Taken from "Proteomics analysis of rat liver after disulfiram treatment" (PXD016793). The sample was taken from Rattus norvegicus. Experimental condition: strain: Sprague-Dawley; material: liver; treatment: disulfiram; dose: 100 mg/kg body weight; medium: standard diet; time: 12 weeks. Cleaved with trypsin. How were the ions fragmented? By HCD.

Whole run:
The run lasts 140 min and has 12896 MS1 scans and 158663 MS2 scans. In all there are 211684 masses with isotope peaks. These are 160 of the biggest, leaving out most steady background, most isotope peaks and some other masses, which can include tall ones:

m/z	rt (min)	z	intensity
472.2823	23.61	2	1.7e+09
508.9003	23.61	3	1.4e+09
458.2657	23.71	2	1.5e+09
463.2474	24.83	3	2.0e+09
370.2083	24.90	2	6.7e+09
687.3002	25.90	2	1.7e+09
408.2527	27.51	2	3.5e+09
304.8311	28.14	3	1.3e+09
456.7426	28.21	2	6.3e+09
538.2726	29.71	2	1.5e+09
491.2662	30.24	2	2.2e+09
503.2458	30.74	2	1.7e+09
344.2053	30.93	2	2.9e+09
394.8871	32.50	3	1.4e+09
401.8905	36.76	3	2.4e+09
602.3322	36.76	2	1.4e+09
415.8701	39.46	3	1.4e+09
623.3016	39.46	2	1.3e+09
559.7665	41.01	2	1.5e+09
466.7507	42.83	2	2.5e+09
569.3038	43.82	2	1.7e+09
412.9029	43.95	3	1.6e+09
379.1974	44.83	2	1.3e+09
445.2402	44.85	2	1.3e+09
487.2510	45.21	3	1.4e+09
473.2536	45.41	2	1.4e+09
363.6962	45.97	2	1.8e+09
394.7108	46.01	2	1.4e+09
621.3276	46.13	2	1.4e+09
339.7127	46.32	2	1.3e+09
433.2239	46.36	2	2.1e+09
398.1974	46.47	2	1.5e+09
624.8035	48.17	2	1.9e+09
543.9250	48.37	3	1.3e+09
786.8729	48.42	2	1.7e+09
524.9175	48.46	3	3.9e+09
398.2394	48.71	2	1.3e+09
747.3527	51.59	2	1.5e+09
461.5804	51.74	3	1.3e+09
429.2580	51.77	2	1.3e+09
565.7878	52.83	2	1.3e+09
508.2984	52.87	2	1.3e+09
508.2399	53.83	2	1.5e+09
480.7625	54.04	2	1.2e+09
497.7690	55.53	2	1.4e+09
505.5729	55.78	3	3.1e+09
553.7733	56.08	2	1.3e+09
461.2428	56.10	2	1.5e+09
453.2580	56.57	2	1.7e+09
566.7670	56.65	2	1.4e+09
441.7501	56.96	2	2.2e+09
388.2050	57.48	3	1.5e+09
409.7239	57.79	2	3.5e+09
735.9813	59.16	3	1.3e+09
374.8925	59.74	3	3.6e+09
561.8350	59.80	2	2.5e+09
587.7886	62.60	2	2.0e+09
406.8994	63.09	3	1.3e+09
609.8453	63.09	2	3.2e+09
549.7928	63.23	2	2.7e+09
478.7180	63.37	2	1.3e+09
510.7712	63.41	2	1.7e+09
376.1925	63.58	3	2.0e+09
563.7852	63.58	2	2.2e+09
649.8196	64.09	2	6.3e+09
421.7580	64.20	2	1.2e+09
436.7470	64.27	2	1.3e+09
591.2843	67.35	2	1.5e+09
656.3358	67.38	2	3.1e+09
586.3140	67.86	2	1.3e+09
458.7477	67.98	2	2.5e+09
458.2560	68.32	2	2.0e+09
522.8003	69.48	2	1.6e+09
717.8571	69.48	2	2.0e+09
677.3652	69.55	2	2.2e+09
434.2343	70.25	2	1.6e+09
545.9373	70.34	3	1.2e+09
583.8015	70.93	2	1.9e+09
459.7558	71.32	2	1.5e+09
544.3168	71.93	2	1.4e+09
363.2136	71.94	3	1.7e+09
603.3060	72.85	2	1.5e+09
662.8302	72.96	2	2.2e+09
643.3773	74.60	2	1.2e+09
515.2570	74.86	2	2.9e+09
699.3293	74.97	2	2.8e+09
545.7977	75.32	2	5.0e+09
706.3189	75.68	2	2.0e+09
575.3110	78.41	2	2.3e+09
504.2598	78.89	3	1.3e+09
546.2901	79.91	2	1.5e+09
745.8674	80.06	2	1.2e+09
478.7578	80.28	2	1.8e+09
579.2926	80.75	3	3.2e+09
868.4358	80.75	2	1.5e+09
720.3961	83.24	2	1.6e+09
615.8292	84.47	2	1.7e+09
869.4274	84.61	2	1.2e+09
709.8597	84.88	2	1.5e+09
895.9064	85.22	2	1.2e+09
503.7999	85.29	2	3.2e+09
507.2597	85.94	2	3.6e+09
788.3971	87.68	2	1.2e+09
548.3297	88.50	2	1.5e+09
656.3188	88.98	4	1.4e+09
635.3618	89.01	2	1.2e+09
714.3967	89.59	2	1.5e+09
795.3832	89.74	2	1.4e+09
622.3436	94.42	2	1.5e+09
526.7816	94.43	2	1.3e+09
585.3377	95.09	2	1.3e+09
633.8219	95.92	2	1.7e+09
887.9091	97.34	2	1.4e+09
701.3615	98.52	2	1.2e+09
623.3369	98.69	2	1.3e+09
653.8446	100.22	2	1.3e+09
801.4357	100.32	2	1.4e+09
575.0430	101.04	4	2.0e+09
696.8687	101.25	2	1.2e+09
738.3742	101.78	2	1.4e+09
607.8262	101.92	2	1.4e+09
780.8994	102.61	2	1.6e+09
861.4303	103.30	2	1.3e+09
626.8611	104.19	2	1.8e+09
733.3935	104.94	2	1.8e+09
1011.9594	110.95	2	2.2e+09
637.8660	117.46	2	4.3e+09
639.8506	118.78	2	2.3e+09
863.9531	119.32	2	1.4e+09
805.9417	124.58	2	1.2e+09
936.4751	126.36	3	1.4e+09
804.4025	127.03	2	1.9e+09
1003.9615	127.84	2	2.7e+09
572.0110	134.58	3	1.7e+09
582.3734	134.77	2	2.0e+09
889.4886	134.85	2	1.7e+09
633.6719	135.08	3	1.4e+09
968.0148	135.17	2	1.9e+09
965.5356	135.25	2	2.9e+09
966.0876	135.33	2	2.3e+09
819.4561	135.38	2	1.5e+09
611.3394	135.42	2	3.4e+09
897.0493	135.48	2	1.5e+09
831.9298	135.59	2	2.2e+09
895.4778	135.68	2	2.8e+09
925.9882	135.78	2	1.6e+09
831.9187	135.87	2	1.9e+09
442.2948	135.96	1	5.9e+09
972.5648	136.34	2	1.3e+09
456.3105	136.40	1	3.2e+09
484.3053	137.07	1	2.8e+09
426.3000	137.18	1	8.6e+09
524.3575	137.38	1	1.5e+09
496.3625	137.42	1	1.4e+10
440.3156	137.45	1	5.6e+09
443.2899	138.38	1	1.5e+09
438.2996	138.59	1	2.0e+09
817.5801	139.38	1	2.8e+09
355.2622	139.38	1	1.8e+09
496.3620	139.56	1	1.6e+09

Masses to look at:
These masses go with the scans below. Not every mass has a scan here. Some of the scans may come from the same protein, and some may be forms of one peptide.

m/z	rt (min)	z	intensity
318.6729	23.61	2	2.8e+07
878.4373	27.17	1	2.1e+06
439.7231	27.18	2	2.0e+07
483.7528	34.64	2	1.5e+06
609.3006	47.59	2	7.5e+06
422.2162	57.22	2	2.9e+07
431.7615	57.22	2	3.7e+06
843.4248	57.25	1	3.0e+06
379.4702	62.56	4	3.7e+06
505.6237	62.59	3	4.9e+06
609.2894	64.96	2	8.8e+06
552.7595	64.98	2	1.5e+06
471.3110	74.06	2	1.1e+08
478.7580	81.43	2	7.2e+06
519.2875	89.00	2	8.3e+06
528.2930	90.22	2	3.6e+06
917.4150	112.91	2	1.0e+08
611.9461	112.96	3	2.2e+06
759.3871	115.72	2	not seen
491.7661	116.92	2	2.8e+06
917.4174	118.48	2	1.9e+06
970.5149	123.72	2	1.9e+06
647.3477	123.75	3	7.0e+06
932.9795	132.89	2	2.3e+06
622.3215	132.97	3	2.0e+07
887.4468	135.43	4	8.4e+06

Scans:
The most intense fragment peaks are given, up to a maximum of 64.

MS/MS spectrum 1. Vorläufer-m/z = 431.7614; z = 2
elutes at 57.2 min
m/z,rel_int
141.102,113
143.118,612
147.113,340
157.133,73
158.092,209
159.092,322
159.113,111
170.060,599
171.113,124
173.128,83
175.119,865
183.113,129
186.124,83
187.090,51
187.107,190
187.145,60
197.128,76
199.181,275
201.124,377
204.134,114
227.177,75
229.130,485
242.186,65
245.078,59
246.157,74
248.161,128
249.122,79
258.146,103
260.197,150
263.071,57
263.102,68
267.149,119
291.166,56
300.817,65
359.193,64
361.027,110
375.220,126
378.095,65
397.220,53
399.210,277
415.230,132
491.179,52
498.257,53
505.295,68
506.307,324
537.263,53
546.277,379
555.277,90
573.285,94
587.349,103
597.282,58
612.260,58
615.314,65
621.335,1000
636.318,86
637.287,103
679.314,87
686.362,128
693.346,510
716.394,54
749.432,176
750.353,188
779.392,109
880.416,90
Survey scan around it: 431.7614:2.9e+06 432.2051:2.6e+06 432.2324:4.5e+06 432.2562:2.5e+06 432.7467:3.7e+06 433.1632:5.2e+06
Ranking: {"LKDFLAR": "50%", "LKDFIAR": "50%"}
I/L variants: identical fragment masses.
Peak annotations (top candidate):
158.092  y1-NH3
175.119  y1
229.130  y2-NH3
242.186  b2
246.157  y2
375.220  y6++
506.307  y4
621.335  y5
749.432  y6

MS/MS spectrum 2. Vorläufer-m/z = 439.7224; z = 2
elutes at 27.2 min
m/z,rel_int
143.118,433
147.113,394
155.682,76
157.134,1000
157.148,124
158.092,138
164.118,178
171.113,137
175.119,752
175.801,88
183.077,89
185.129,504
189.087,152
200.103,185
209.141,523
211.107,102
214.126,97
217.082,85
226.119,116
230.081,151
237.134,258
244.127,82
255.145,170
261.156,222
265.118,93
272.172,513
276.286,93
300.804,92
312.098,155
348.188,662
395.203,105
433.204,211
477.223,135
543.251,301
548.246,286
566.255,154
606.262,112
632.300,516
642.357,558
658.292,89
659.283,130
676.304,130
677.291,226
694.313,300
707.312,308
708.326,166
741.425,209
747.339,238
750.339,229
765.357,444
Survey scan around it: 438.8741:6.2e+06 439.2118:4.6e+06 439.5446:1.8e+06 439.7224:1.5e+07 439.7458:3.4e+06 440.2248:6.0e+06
Ranking: {"LAQW(+31.99)SNK": "90%"}
Peak annotations:
147.113  y1
157.134  a2
185.129  b2
244.127  y2-NH3
261.156  y2
348.188  y3
548.246  y4-H2O
566.255  y4
676.304  y5-H2O
677.291  y5-NH3
694.313  y5
747.339  y6-H2O
765.357  y6

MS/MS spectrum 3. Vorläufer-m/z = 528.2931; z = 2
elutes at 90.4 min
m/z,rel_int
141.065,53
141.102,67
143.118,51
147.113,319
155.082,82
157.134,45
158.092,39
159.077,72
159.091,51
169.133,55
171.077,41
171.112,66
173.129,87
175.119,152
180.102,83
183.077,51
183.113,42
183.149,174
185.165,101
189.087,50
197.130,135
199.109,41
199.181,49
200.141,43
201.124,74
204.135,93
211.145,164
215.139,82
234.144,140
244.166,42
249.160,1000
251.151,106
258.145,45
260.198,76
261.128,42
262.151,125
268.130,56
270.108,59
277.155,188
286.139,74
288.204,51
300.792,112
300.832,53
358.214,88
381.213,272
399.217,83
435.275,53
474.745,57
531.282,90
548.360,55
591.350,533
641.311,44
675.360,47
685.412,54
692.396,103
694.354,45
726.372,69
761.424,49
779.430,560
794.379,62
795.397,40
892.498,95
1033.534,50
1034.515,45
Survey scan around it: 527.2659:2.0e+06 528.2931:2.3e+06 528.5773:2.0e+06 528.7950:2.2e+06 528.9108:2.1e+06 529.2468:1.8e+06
Ranking: {"YLSTPIFSK": "99%"}
Peak annotations:
147.113  y1
171.077  int(ST-H2O)
171.112  int(TP-CO)
173.129  int(LS-CO)
183.113  int(LS-H2O)
183.149  int(PI-CO)
189.087  int(ST)
199.109  int(TP)
201.124  int(LS)
211.145  int(PI)
234.144  y2
249.160  a2
268.130  int(STP-H2O)
277.155  b2
286.139  int(STP)
358.214  int(PIF)
381.213  y3
591.350  y5
692.396  y6
761.424  y7-H2O
779.430  y7

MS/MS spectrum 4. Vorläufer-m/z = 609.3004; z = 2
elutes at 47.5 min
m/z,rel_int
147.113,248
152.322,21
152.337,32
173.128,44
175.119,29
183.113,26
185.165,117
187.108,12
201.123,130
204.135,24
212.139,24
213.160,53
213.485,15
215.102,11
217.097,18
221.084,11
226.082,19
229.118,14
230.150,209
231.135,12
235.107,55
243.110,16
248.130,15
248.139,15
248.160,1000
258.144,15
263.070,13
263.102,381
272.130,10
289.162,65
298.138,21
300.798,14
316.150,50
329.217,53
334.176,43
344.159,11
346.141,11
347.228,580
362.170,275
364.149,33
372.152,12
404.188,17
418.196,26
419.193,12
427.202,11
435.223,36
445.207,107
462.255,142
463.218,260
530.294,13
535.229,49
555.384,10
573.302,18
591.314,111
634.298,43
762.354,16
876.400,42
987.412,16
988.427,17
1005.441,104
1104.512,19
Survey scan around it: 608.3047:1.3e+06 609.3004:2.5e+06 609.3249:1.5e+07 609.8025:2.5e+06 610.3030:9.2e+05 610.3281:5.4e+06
Ranking: {"IVENQVMDNR": "90%"}
Peak annotations:
175.119  y1
185.165  a2
213.160  b2
289.162  y2
404.188  y3
535.229  y4
634.298  y5
762.354  y6
876.400  y7
1005.441  y8
1104.512  y9

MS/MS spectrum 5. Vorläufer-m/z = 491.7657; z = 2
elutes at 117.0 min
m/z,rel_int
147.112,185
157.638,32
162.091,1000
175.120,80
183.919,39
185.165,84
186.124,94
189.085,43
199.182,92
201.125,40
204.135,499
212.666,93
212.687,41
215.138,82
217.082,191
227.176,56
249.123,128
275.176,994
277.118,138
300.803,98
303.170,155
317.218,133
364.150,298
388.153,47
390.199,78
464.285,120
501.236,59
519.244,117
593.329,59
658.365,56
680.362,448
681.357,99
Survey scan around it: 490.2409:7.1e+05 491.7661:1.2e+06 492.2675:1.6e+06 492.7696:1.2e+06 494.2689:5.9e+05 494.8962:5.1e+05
Ranking: {"(+26.02)-LYSEFLGK": "65%", "(+26.02)-IYSEFLGK": "20%"}
I/L variants: identical fragment masses.
Peak annotations (top candidate):
147.112  y1
186.124  y2-H2O
189.085  int(SE-CO)
204.135  y2
217.082  int(SE)
249.123  int(EF-CO)
275.176  a2
277.118  int(EF)
303.170  b2
317.218  y3
364.150  int(SEF)
390.199  b3
464.285  y4
501.236  b4-H2O
519.244  b4
593.329  y5
680.362  y6

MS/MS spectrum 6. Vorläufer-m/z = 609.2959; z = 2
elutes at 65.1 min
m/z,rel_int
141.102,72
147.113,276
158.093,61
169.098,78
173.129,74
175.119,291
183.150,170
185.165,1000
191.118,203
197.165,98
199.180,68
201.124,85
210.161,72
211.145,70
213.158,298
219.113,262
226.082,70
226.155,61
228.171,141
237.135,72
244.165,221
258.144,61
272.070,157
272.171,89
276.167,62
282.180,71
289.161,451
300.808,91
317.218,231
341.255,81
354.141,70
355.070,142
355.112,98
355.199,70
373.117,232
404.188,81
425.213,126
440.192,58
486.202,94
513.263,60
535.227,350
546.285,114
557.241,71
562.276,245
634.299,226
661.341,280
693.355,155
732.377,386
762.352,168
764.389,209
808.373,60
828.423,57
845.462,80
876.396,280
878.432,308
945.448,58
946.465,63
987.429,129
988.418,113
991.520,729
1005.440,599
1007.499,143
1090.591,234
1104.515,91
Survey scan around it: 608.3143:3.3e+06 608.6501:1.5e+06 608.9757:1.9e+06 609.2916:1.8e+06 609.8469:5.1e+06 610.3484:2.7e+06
The same precursor as scan 4, but 18 min later. Shared peaks include that scan's y2, y3, y4, y5, y6, y7, y8 and y9.
Ranking: {"IVENQVMDNR": "90%"}
Peak annotations:
158.093  y1-NH3
175.119  y1
185.165  a2
213.158  b2
289.161  y2
404.188  y3
535.227  y4
634.299  y5
762.352  y6
876.396  y7
987.429  y8-H2O
988.418  y8-NH3
1005.440  y8
1104.515  y9

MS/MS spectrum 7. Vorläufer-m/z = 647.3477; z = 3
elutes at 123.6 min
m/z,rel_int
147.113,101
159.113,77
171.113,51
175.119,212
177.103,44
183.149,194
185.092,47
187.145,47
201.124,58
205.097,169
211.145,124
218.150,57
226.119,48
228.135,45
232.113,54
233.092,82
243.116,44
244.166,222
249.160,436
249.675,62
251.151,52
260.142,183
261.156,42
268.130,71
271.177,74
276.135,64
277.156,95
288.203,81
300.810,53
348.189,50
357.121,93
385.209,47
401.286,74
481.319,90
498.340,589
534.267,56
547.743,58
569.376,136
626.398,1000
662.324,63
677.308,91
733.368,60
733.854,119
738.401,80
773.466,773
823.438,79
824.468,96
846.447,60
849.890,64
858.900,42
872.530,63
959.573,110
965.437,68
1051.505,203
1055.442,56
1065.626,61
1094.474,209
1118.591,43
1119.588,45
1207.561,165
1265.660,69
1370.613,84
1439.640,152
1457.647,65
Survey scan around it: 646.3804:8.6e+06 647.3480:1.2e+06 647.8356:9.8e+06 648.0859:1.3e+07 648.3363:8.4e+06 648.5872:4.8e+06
Against scan 3, the neutral mass is about 884.45 Da heavier. Recurring here: that scan's b2 and y1. Shifted by that mass: scan 3's y2 to 1118.591 (y9 here), y3 to 1265.660 (y10 here).
Ranking: {"YLSTPIFSK(+57.02)LAQWSNK": "75%", "other": "25%"}
Peak annotations:
147.113  y1
249.160  a2
261.156  y2
277.156  b2
348.189  y3
534.267  y4
662.324  y5
733.368  y6
738.401  y12++
823.438  y14-H2O++
846.447  y7
1118.591  y9
1119.588  y9 isotope
1265.660  y10

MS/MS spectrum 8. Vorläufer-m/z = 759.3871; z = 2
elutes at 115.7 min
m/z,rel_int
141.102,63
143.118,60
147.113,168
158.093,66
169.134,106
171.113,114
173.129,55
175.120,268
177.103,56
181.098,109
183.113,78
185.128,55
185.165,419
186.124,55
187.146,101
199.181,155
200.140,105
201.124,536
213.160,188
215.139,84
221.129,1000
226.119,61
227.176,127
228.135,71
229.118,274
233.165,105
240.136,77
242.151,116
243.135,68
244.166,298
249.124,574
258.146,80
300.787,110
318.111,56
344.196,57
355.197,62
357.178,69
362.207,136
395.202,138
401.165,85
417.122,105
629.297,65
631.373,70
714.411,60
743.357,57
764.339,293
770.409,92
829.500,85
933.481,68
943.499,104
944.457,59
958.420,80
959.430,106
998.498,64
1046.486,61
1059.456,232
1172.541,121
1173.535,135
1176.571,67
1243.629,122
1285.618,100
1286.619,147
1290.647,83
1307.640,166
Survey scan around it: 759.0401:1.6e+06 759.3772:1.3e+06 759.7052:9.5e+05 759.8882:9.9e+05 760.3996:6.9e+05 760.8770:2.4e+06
Ranking: {"DILDQYHIFEPK": "99%"}
Peak annotations:
147.113  y1
201.124  a2
229.118  b2
244.166  y2
355.197  y3-H2O
629.297  b10-NH3++
770.409  y6
933.481  y7
998.498  b8
1176.571  y9

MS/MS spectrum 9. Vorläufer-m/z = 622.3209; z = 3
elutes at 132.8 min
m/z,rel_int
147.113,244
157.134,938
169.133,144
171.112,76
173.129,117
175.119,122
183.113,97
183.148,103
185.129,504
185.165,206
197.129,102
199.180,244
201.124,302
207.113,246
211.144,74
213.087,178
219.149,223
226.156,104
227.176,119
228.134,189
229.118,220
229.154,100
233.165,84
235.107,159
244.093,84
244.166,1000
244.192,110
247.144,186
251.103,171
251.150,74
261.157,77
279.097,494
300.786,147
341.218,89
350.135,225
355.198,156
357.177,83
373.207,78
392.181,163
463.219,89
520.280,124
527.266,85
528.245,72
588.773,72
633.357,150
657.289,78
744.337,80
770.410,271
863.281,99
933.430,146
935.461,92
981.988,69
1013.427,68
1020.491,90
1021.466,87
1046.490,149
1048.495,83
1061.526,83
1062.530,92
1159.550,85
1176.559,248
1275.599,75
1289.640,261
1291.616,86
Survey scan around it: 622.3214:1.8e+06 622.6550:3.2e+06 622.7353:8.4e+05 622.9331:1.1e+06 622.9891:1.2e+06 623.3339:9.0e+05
Compared with scan 8, this peptide measures about 347.18 Da heavier. Recurring here: that scan's y1, y2, y6 and y9.
Ranking: {"LAYDILDQYHIFEPK": "99%"}
Peak annotations:
147.113  y1
157.134  a2
185.129  b2
226.156  y2-H2O
244.166  y2
350.135  int(AYD)
355.198  y3-H2O
357.177  int(LDQ)
373.207  y3
392.181  int(YDI)
463.219  b4
520.280  y4
633.357  y5
770.410  y6
1061.526  y8
1062.530  y8 isotope
1159.550  y9-NH3
1176.559  y9
1289.640  y10

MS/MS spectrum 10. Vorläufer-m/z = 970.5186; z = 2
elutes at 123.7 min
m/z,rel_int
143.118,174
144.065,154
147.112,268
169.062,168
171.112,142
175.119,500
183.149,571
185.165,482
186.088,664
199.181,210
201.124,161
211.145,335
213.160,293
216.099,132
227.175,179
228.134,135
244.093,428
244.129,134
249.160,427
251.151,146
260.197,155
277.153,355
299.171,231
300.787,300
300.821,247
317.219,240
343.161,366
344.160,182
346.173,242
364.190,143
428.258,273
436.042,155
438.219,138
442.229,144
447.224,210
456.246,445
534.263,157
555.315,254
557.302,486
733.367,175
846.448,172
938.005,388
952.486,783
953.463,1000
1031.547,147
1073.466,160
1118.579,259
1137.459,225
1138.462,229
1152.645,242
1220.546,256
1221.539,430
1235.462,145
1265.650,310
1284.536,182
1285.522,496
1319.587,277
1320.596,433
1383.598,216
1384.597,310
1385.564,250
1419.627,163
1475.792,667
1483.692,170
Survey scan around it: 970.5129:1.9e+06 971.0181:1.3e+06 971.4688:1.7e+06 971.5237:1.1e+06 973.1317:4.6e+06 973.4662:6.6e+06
Against scan 3, this peptide measures about 884.45 Da heavier. The peaks in common include that scan's b2 and y1. Moved by the same mass: scan 3's y2 to 1118.579 (y9 here), y3 to 1265.650 (y10 here), y5 to 1475.792 (y12 here).
Ranking: {"YLSTPIFSK(+57.02)LAQWSNK": "90%"}
Peak annotations:
147.112  y1
244.129  y2-NH3
249.160  a2
277.153  b2
346.173  b3-H2O
364.190  b3
447.224  b4-H2O
534.263  y4
733.367  y6
846.448  y7
1031.547  y8
1118.579  y9
1265.650  y10
1475.792  y12

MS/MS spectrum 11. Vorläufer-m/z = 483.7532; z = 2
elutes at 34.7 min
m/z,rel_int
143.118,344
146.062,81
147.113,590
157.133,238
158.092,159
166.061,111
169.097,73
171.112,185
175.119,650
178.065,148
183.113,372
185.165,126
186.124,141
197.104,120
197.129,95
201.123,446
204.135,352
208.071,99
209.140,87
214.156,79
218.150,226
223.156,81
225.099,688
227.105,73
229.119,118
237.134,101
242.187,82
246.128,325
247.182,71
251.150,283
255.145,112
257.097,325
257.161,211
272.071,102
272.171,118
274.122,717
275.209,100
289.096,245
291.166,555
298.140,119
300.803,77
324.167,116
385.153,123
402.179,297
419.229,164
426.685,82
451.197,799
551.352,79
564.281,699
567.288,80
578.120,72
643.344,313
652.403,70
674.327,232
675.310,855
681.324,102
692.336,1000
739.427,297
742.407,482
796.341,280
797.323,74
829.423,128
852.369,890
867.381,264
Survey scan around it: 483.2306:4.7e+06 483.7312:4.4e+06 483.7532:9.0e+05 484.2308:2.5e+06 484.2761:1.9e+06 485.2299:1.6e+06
Ranking: {"SHVEELPR": "95%"}
Peak annotations:
158.092  y1-NH3
175.119  y1
197.104  a2
225.099  b2
227.105  b4++
255.145  y2-NH3
272.171  y2
324.167  b3
643.344  y5
742.407  y6

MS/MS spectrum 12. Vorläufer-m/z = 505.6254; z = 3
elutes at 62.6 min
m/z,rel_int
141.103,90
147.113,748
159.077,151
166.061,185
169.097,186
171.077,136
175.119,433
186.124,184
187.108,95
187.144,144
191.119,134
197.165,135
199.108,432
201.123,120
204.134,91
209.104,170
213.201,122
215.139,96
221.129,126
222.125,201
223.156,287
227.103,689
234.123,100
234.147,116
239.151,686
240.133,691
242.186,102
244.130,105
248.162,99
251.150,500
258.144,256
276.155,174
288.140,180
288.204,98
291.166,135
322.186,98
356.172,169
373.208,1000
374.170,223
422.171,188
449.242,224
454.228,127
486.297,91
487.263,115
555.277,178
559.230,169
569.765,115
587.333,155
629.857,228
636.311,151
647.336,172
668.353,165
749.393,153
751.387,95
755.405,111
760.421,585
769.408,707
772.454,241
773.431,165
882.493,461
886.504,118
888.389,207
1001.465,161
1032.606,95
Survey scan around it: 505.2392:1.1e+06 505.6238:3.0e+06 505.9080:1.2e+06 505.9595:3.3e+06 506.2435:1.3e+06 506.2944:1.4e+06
Ranking: {"QKPEFLK(+57.02)TIPEK": "90%"}
Peak annotations:
147.113  y1
169.097  b3-NH3++
187.108  y3++
239.151  b2-H2O
240.133  b2-NH3
258.144  y2-H2O
276.155  y2
373.208  y3
374.170  int(PEF)
486.297  y4
587.333  y5
629.857  y10++
772.454  y6
1032.606  y8

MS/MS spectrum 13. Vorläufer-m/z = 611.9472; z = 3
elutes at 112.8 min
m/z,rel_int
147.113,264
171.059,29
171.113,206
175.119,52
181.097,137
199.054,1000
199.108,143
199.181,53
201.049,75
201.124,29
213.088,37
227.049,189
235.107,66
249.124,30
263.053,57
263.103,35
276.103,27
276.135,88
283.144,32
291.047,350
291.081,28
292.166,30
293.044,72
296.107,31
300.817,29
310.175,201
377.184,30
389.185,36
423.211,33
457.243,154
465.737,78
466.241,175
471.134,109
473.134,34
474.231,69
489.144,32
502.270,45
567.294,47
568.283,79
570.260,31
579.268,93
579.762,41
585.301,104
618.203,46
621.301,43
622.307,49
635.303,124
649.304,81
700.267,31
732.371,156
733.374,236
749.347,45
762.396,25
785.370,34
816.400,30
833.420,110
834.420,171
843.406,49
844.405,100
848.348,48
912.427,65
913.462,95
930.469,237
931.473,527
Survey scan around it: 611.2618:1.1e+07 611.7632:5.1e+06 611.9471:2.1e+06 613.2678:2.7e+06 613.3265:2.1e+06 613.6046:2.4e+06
Ranking: {"M(+15.99)QLIM(+15.99)LC(+57.02)YNPDFEK": "90%"}
Peak annotations:
147.113  y1
276.103  b2
389.185  b3
502.270  b4
635.303  y5
649.304  b5
749.347  y6
762.396  b6

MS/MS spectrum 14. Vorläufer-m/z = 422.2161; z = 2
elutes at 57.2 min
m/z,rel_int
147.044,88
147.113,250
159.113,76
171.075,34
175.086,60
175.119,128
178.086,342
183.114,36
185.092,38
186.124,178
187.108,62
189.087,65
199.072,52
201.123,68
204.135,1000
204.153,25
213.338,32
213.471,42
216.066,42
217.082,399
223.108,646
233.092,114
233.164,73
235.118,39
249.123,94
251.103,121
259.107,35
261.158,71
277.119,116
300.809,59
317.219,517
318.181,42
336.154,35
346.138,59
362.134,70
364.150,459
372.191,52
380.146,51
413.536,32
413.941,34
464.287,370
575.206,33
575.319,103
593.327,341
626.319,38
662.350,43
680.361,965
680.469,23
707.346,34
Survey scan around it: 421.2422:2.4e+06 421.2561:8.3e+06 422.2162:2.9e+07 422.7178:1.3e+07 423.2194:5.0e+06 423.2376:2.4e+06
Ranking: {"YSEFLGK": "99%"}
Peak annotations:
147.113  y1
186.124  y2-H2O
187.108  y2-NH3
189.087  int(SE-CO)
199.072  int(SE-H2O)
204.135  y2
217.082  int(SE)
223.108  a2
233.092  b2-H2O
233.164  int(FL-CO)
249.123  int(EF-CO)
251.103  b2
259.107  int(EF-H2O)
261.158  int(FL)
277.119  int(EF)
317.219  y3
318.181  int(FLG)
346.138  int(SEF-H2O)
362.134  b3-H2O
364.150  int(SEF)
380.146  b3
464.287  y4
575.319  y5-H2O
593.327  y5
662.350  y6-H2O
680.361  y6

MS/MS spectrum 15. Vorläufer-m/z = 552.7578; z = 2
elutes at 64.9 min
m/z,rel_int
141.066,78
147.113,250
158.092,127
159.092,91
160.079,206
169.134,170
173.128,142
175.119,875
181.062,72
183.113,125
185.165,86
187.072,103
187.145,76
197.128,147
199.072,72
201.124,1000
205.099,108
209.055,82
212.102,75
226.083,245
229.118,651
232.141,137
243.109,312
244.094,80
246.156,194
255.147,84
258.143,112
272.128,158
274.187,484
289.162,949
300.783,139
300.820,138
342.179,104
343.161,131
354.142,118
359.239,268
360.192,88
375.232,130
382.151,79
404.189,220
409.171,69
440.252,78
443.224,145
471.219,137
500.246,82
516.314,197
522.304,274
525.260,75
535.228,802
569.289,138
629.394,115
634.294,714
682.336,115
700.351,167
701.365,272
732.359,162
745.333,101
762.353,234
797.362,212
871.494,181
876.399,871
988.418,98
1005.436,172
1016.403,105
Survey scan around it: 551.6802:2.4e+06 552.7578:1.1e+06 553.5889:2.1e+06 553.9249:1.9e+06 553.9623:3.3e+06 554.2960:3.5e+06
Compared with scan 6, this peptide measures about 113.08 Da lighter. The two peak together, so the shorter may have broken off the longer in the ion source. Shared peaks include that scan's y1, y2, y3, y4, y5, y6, y7 and y8.
Ranking: {"VENQVMDNR": "99%"}
Peak annotations:
158.092  y1-NH3
175.119  y1
201.124  a2
226.083  int(EN-H2O)
229.118  b2
243.109  int(NQ)
244.094  int(EN)
289.162  y2
342.179  int(NQV)
343.161  b3
404.189  y3
443.224  a4
471.219  b4
535.228  y4
634.294  y5
745.333  y6-NH3
762.353  y6
876.399  y7
988.418  y8-NH3
1005.436  y8

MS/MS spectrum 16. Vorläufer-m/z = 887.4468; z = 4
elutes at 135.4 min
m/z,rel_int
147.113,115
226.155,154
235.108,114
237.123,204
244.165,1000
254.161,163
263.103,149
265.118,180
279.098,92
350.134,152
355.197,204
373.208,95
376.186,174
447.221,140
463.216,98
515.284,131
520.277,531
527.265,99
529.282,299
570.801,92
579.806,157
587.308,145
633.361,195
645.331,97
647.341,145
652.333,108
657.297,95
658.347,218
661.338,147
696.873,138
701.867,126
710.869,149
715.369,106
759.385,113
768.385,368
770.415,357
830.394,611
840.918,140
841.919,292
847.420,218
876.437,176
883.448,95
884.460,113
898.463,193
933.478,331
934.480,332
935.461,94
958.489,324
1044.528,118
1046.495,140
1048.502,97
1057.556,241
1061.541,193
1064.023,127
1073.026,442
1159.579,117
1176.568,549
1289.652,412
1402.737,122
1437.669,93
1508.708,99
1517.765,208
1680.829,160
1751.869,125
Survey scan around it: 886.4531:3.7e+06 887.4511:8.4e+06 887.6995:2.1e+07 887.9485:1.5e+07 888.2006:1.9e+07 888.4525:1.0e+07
Relative to scan 9, the neutral mass is about 1681.82 Da heavier. The peaks in common include that scan's y2, y3, y4, y5, y6, y8, y9 and y10.
Ranking: {"RPWFAGDKVTYVDFLAYDILDQYHIFEPK": "99%"}
Peak annotations:
147.113  y1
226.155  y2-H2O
235.108  int(AY)
237.123  int(TY-CO)
244.165  y2
254.161  b2
263.103  int(DF)
265.118  int(TY)
279.098  int(YD)
350.134  int(AYD)
355.197  y3-H2O
373.208  y3
376.186  int(DFL)
447.221  int(DFLA)
463.216  int(LAYD)
520.277  y4
527.265  int(HIFE)
529.282  b9++
570.801  b10-H2O++
579.806  b10++
587.308  b4
633.361  y5
645.331  y10++
652.333  b11-H2O++
658.347  b5
661.338  b11++
701.867  y11++
710.869  b12++
715.369  b6
759.385  y12++
768.385  b13++
770.415  y6
830.394  b7
840.918  y13++
841.919  b14++
876.437  y14++
898.463  b15++
933.478  y7
934.480  y7 isotope
958.489  b8
1057.556  b9
1061.541  y8
1064.023  y17++
1073.026  b18++
1176.568  y9
1289.652  y10
1402.737  y11
1517.765  y12
1680.829  y13
1751.869  y14

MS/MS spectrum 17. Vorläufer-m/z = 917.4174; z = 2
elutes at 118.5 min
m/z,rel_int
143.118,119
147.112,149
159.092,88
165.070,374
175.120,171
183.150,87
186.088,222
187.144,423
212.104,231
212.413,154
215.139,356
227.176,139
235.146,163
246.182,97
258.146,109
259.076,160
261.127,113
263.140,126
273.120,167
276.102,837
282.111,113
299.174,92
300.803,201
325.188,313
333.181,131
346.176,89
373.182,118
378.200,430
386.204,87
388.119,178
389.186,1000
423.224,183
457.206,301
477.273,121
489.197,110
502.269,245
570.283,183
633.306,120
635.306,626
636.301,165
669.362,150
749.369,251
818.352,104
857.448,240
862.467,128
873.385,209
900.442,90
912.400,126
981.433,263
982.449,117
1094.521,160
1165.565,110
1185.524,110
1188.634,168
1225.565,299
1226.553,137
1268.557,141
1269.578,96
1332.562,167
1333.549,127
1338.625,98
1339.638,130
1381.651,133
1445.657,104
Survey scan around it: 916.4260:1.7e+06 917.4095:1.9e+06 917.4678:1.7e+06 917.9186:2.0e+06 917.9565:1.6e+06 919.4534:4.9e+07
Same neutral mass as scan 13, at another charge, but 6 min later. Shared peaks include that scan's b2, b3, b4, y1 and y5.
Ranking: {"M(+15.99)QLIM(+15.99)LC(+57.02)YNPDFEK": "99%"}
Peak annotations:
147.112  y1
212.104  b2-CH4SO
258.146  y2-H2O
259.076  b2-NH3
276.102  b2
325.188  b3-CH4SO
389.186  b3
423.224  y3
489.197  int(PDFE)
502.269  b4
635.306  y5
912.400  y7
1185.524  y9
1268.557  y10-CH4SO
1332.562  y10
1381.651  y11-CH4SO
1445.657  y11

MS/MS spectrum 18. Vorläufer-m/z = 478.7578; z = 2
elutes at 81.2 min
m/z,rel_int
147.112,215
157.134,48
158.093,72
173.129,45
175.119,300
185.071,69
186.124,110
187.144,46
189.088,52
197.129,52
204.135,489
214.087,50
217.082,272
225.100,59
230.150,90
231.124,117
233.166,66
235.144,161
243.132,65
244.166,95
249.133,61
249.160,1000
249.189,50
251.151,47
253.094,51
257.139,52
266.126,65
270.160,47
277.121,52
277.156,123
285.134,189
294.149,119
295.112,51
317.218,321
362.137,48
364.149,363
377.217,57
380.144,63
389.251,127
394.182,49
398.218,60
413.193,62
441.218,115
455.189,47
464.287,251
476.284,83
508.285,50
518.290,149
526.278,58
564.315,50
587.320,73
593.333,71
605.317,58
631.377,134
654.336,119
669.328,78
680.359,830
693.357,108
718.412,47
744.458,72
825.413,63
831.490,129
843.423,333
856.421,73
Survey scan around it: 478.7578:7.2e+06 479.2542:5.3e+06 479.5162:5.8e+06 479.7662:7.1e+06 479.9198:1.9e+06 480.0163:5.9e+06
Compared with scan 14, this peptide measures about 113.08 Da heavier. Shared peaks include that scan's y1, y2, y3, y4, y5 and y6.
Ranking: {"LYSEFLGK": "75%", "IYSEFLGK": "25%"}
I/L variants: identical fragment masses.
Peak annotations (top candidate):
147.112  y1
186.124  y2-H2O
189.088  int(SE-CO)
204.135  y2
217.082  int(SE)
249.160  a2
277.156  b2
317.218  y3
362.137  int(YSE-H2O)
364.149  int(SEF)
380.144  int(YSE)
464.287  y4
593.333  y5
680.359  y6
825.413  y7-H2O
843.423  y7
Probably mixed in: KHLEINPDHSIIETLR (4+), giving y1 175.119, y3 389.251, b4 508.285, y4 518.290, y5 631.377, y6 744.458, y7 831.490

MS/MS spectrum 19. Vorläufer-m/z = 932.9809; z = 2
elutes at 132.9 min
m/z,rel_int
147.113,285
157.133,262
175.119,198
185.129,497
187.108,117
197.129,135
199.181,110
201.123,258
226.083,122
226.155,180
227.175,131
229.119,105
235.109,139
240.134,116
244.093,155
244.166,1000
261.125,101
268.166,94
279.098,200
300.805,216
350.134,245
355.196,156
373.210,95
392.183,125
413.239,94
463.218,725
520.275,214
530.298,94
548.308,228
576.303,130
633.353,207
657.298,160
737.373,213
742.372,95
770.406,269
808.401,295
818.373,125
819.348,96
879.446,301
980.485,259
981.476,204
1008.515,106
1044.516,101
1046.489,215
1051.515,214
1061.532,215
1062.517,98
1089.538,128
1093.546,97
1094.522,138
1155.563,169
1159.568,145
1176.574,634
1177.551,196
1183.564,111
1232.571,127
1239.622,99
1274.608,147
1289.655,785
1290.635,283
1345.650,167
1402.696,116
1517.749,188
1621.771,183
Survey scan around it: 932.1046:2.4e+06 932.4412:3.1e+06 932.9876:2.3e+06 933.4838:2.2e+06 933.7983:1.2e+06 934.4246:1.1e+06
The same neutral mass as scan 9, in a different charge state and at about the same time. Recurring here: scan 9's y2, y3, y4, y5, y6, y8, y9 and y10.
Ranking: {"LAYDILDQYHIFEPK": "99%"}
Peak annotations:
147.113  y1
157.133  a2
185.129  b2
199.181  int(IL-CO)
201.123  int(DI-CO)
226.155  y2-H2O
227.175  int(IL)
229.119  int(DI)
235.109  int(AY)
244.093  int(DQ)
244.166  y2
279.098  int(YD)
350.134  int(AYD)
355.196  y3-H2O
373.210  y3
392.183  int(YDI)
463.218  b4
520.275  y4
548.308  a5
576.303  b5
633.353  y5
770.406  y6
1044.516  y8-NH3
1061.532  y8
1176.574  y9
1232.571  b10
1289.655  y10
1517.749  y12
1621.771  b13

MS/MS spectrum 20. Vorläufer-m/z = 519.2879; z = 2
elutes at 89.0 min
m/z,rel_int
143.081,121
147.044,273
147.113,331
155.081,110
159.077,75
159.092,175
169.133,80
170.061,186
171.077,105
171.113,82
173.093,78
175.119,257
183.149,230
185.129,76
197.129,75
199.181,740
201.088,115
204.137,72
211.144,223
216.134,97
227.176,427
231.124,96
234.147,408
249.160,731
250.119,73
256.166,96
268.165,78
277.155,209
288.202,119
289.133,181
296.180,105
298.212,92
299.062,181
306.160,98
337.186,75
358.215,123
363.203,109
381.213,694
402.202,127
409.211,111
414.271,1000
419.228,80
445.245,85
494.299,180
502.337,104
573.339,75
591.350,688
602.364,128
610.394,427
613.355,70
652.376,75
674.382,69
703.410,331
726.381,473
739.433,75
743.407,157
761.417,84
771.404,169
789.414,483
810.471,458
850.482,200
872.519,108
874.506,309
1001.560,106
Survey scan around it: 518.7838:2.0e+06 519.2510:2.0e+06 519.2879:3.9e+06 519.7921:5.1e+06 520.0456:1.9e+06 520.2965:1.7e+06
Compared with scan 3, the neutral mass is about 18.01 Da lighter. Shared peaks include scan 3's b2, y1, y2, y3 and y5. Moved by the same mass: that scan's y6 to 674.382, y7 to 761.417.
Ranking: {"YLST(-18.01)PIFSK": "75%", "YLS(-18.01)TPIFSK": "15%"}
The site of the modification is ambiguous.
Peak annotations (top candidate):
147.113  y1
216.134  y2-H2O
234.147  y2
249.160  a2
277.155  b2
296.180  y5++
358.215  int(PIF)
363.203  y3-H2O
381.213  y3
445.245  int(PIFS)
494.299  y4
573.339  y5-H2O
591.350  y5
674.382  y6
743.407  y7-H2O
761.417  y7
874.506  y8

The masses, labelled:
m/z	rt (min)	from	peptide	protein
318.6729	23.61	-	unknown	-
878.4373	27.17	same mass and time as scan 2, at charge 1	LAQW(+31.99)SNK	Gstm1
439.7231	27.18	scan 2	LAQW(+31.99)SNK	Gstm1
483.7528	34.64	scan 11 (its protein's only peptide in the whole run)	SHVEELPR	Myo9b (rests on one peptide)
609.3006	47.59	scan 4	IVENQVMDNR	Gstm1
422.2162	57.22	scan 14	YSEFLGK	Gstm1 (or a close relative)
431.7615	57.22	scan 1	LKDFLAR (I or L uncertain)	Gstm1 (or a close relative)
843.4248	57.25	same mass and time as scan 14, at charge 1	YSEFLGK	Gstm1 (or a close relative)
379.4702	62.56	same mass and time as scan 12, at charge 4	QKPEFLK(+57.02)TIPEK	Gstm1
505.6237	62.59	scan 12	QKPEFLK(+57.02)TIPEK	Gstm1
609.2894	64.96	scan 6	IVENQVMDNR	Gstm1
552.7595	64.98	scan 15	VENQVMDNR	Gstm1
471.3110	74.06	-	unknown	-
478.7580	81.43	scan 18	LYSEFLGK (I or L uncertain)	Gstm1 (or a close relative)
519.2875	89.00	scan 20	YLST(-18.01)PIFSK (site uncertain)	Gstm1
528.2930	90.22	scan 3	YLSTPIFSK	Gstm1
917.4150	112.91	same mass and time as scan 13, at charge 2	M(+15.99)QLIM(+15.99)LC(+57.02)YNPDFEK	Gstm1
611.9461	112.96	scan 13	M(+15.99)QLIM(+15.99)LC(+57.02)YNPDFEK	Gstm1
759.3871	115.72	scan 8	DILDQYHIFEPK	Gstm1
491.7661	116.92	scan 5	(+26.02)-LYSEFLGK (I or L uncertain)	Gstm1 (or a close relative)
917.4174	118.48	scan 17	M(+15.99)QLIM(+15.99)LC(+57.02)YNPDFEK	Gstm1
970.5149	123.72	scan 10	YLSTPIFSK(+57.02)LAQWSNK	Gstm1
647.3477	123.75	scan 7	YLSTPIFSK(+57.02)LAQWSNK (uncertain)	Gstm1, if the peptide is right
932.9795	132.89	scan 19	LAYDILDQYHIFEPK	Gstm1
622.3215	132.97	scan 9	LAYDILDQYHIFEPK	Gstm1
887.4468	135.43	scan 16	RPWFAGDKVTYVDFLAYDILDQYHIFEPK	Gstm1

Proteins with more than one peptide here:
- Scans 1, 2, 3, 4, 5, 6, 8, 9, 10, 12, 13, 14, 15, 16, 17, 18, 19 and 20: 13 peptides of Glutathione S-transferase Mu 1 (Gstm1, P04905). These scans cover residues 99-134, 137-173, 181-187 and 203-218 of its 218 residues. 3 of the peptides could also come from a close relative. Scan 7 may belong here too.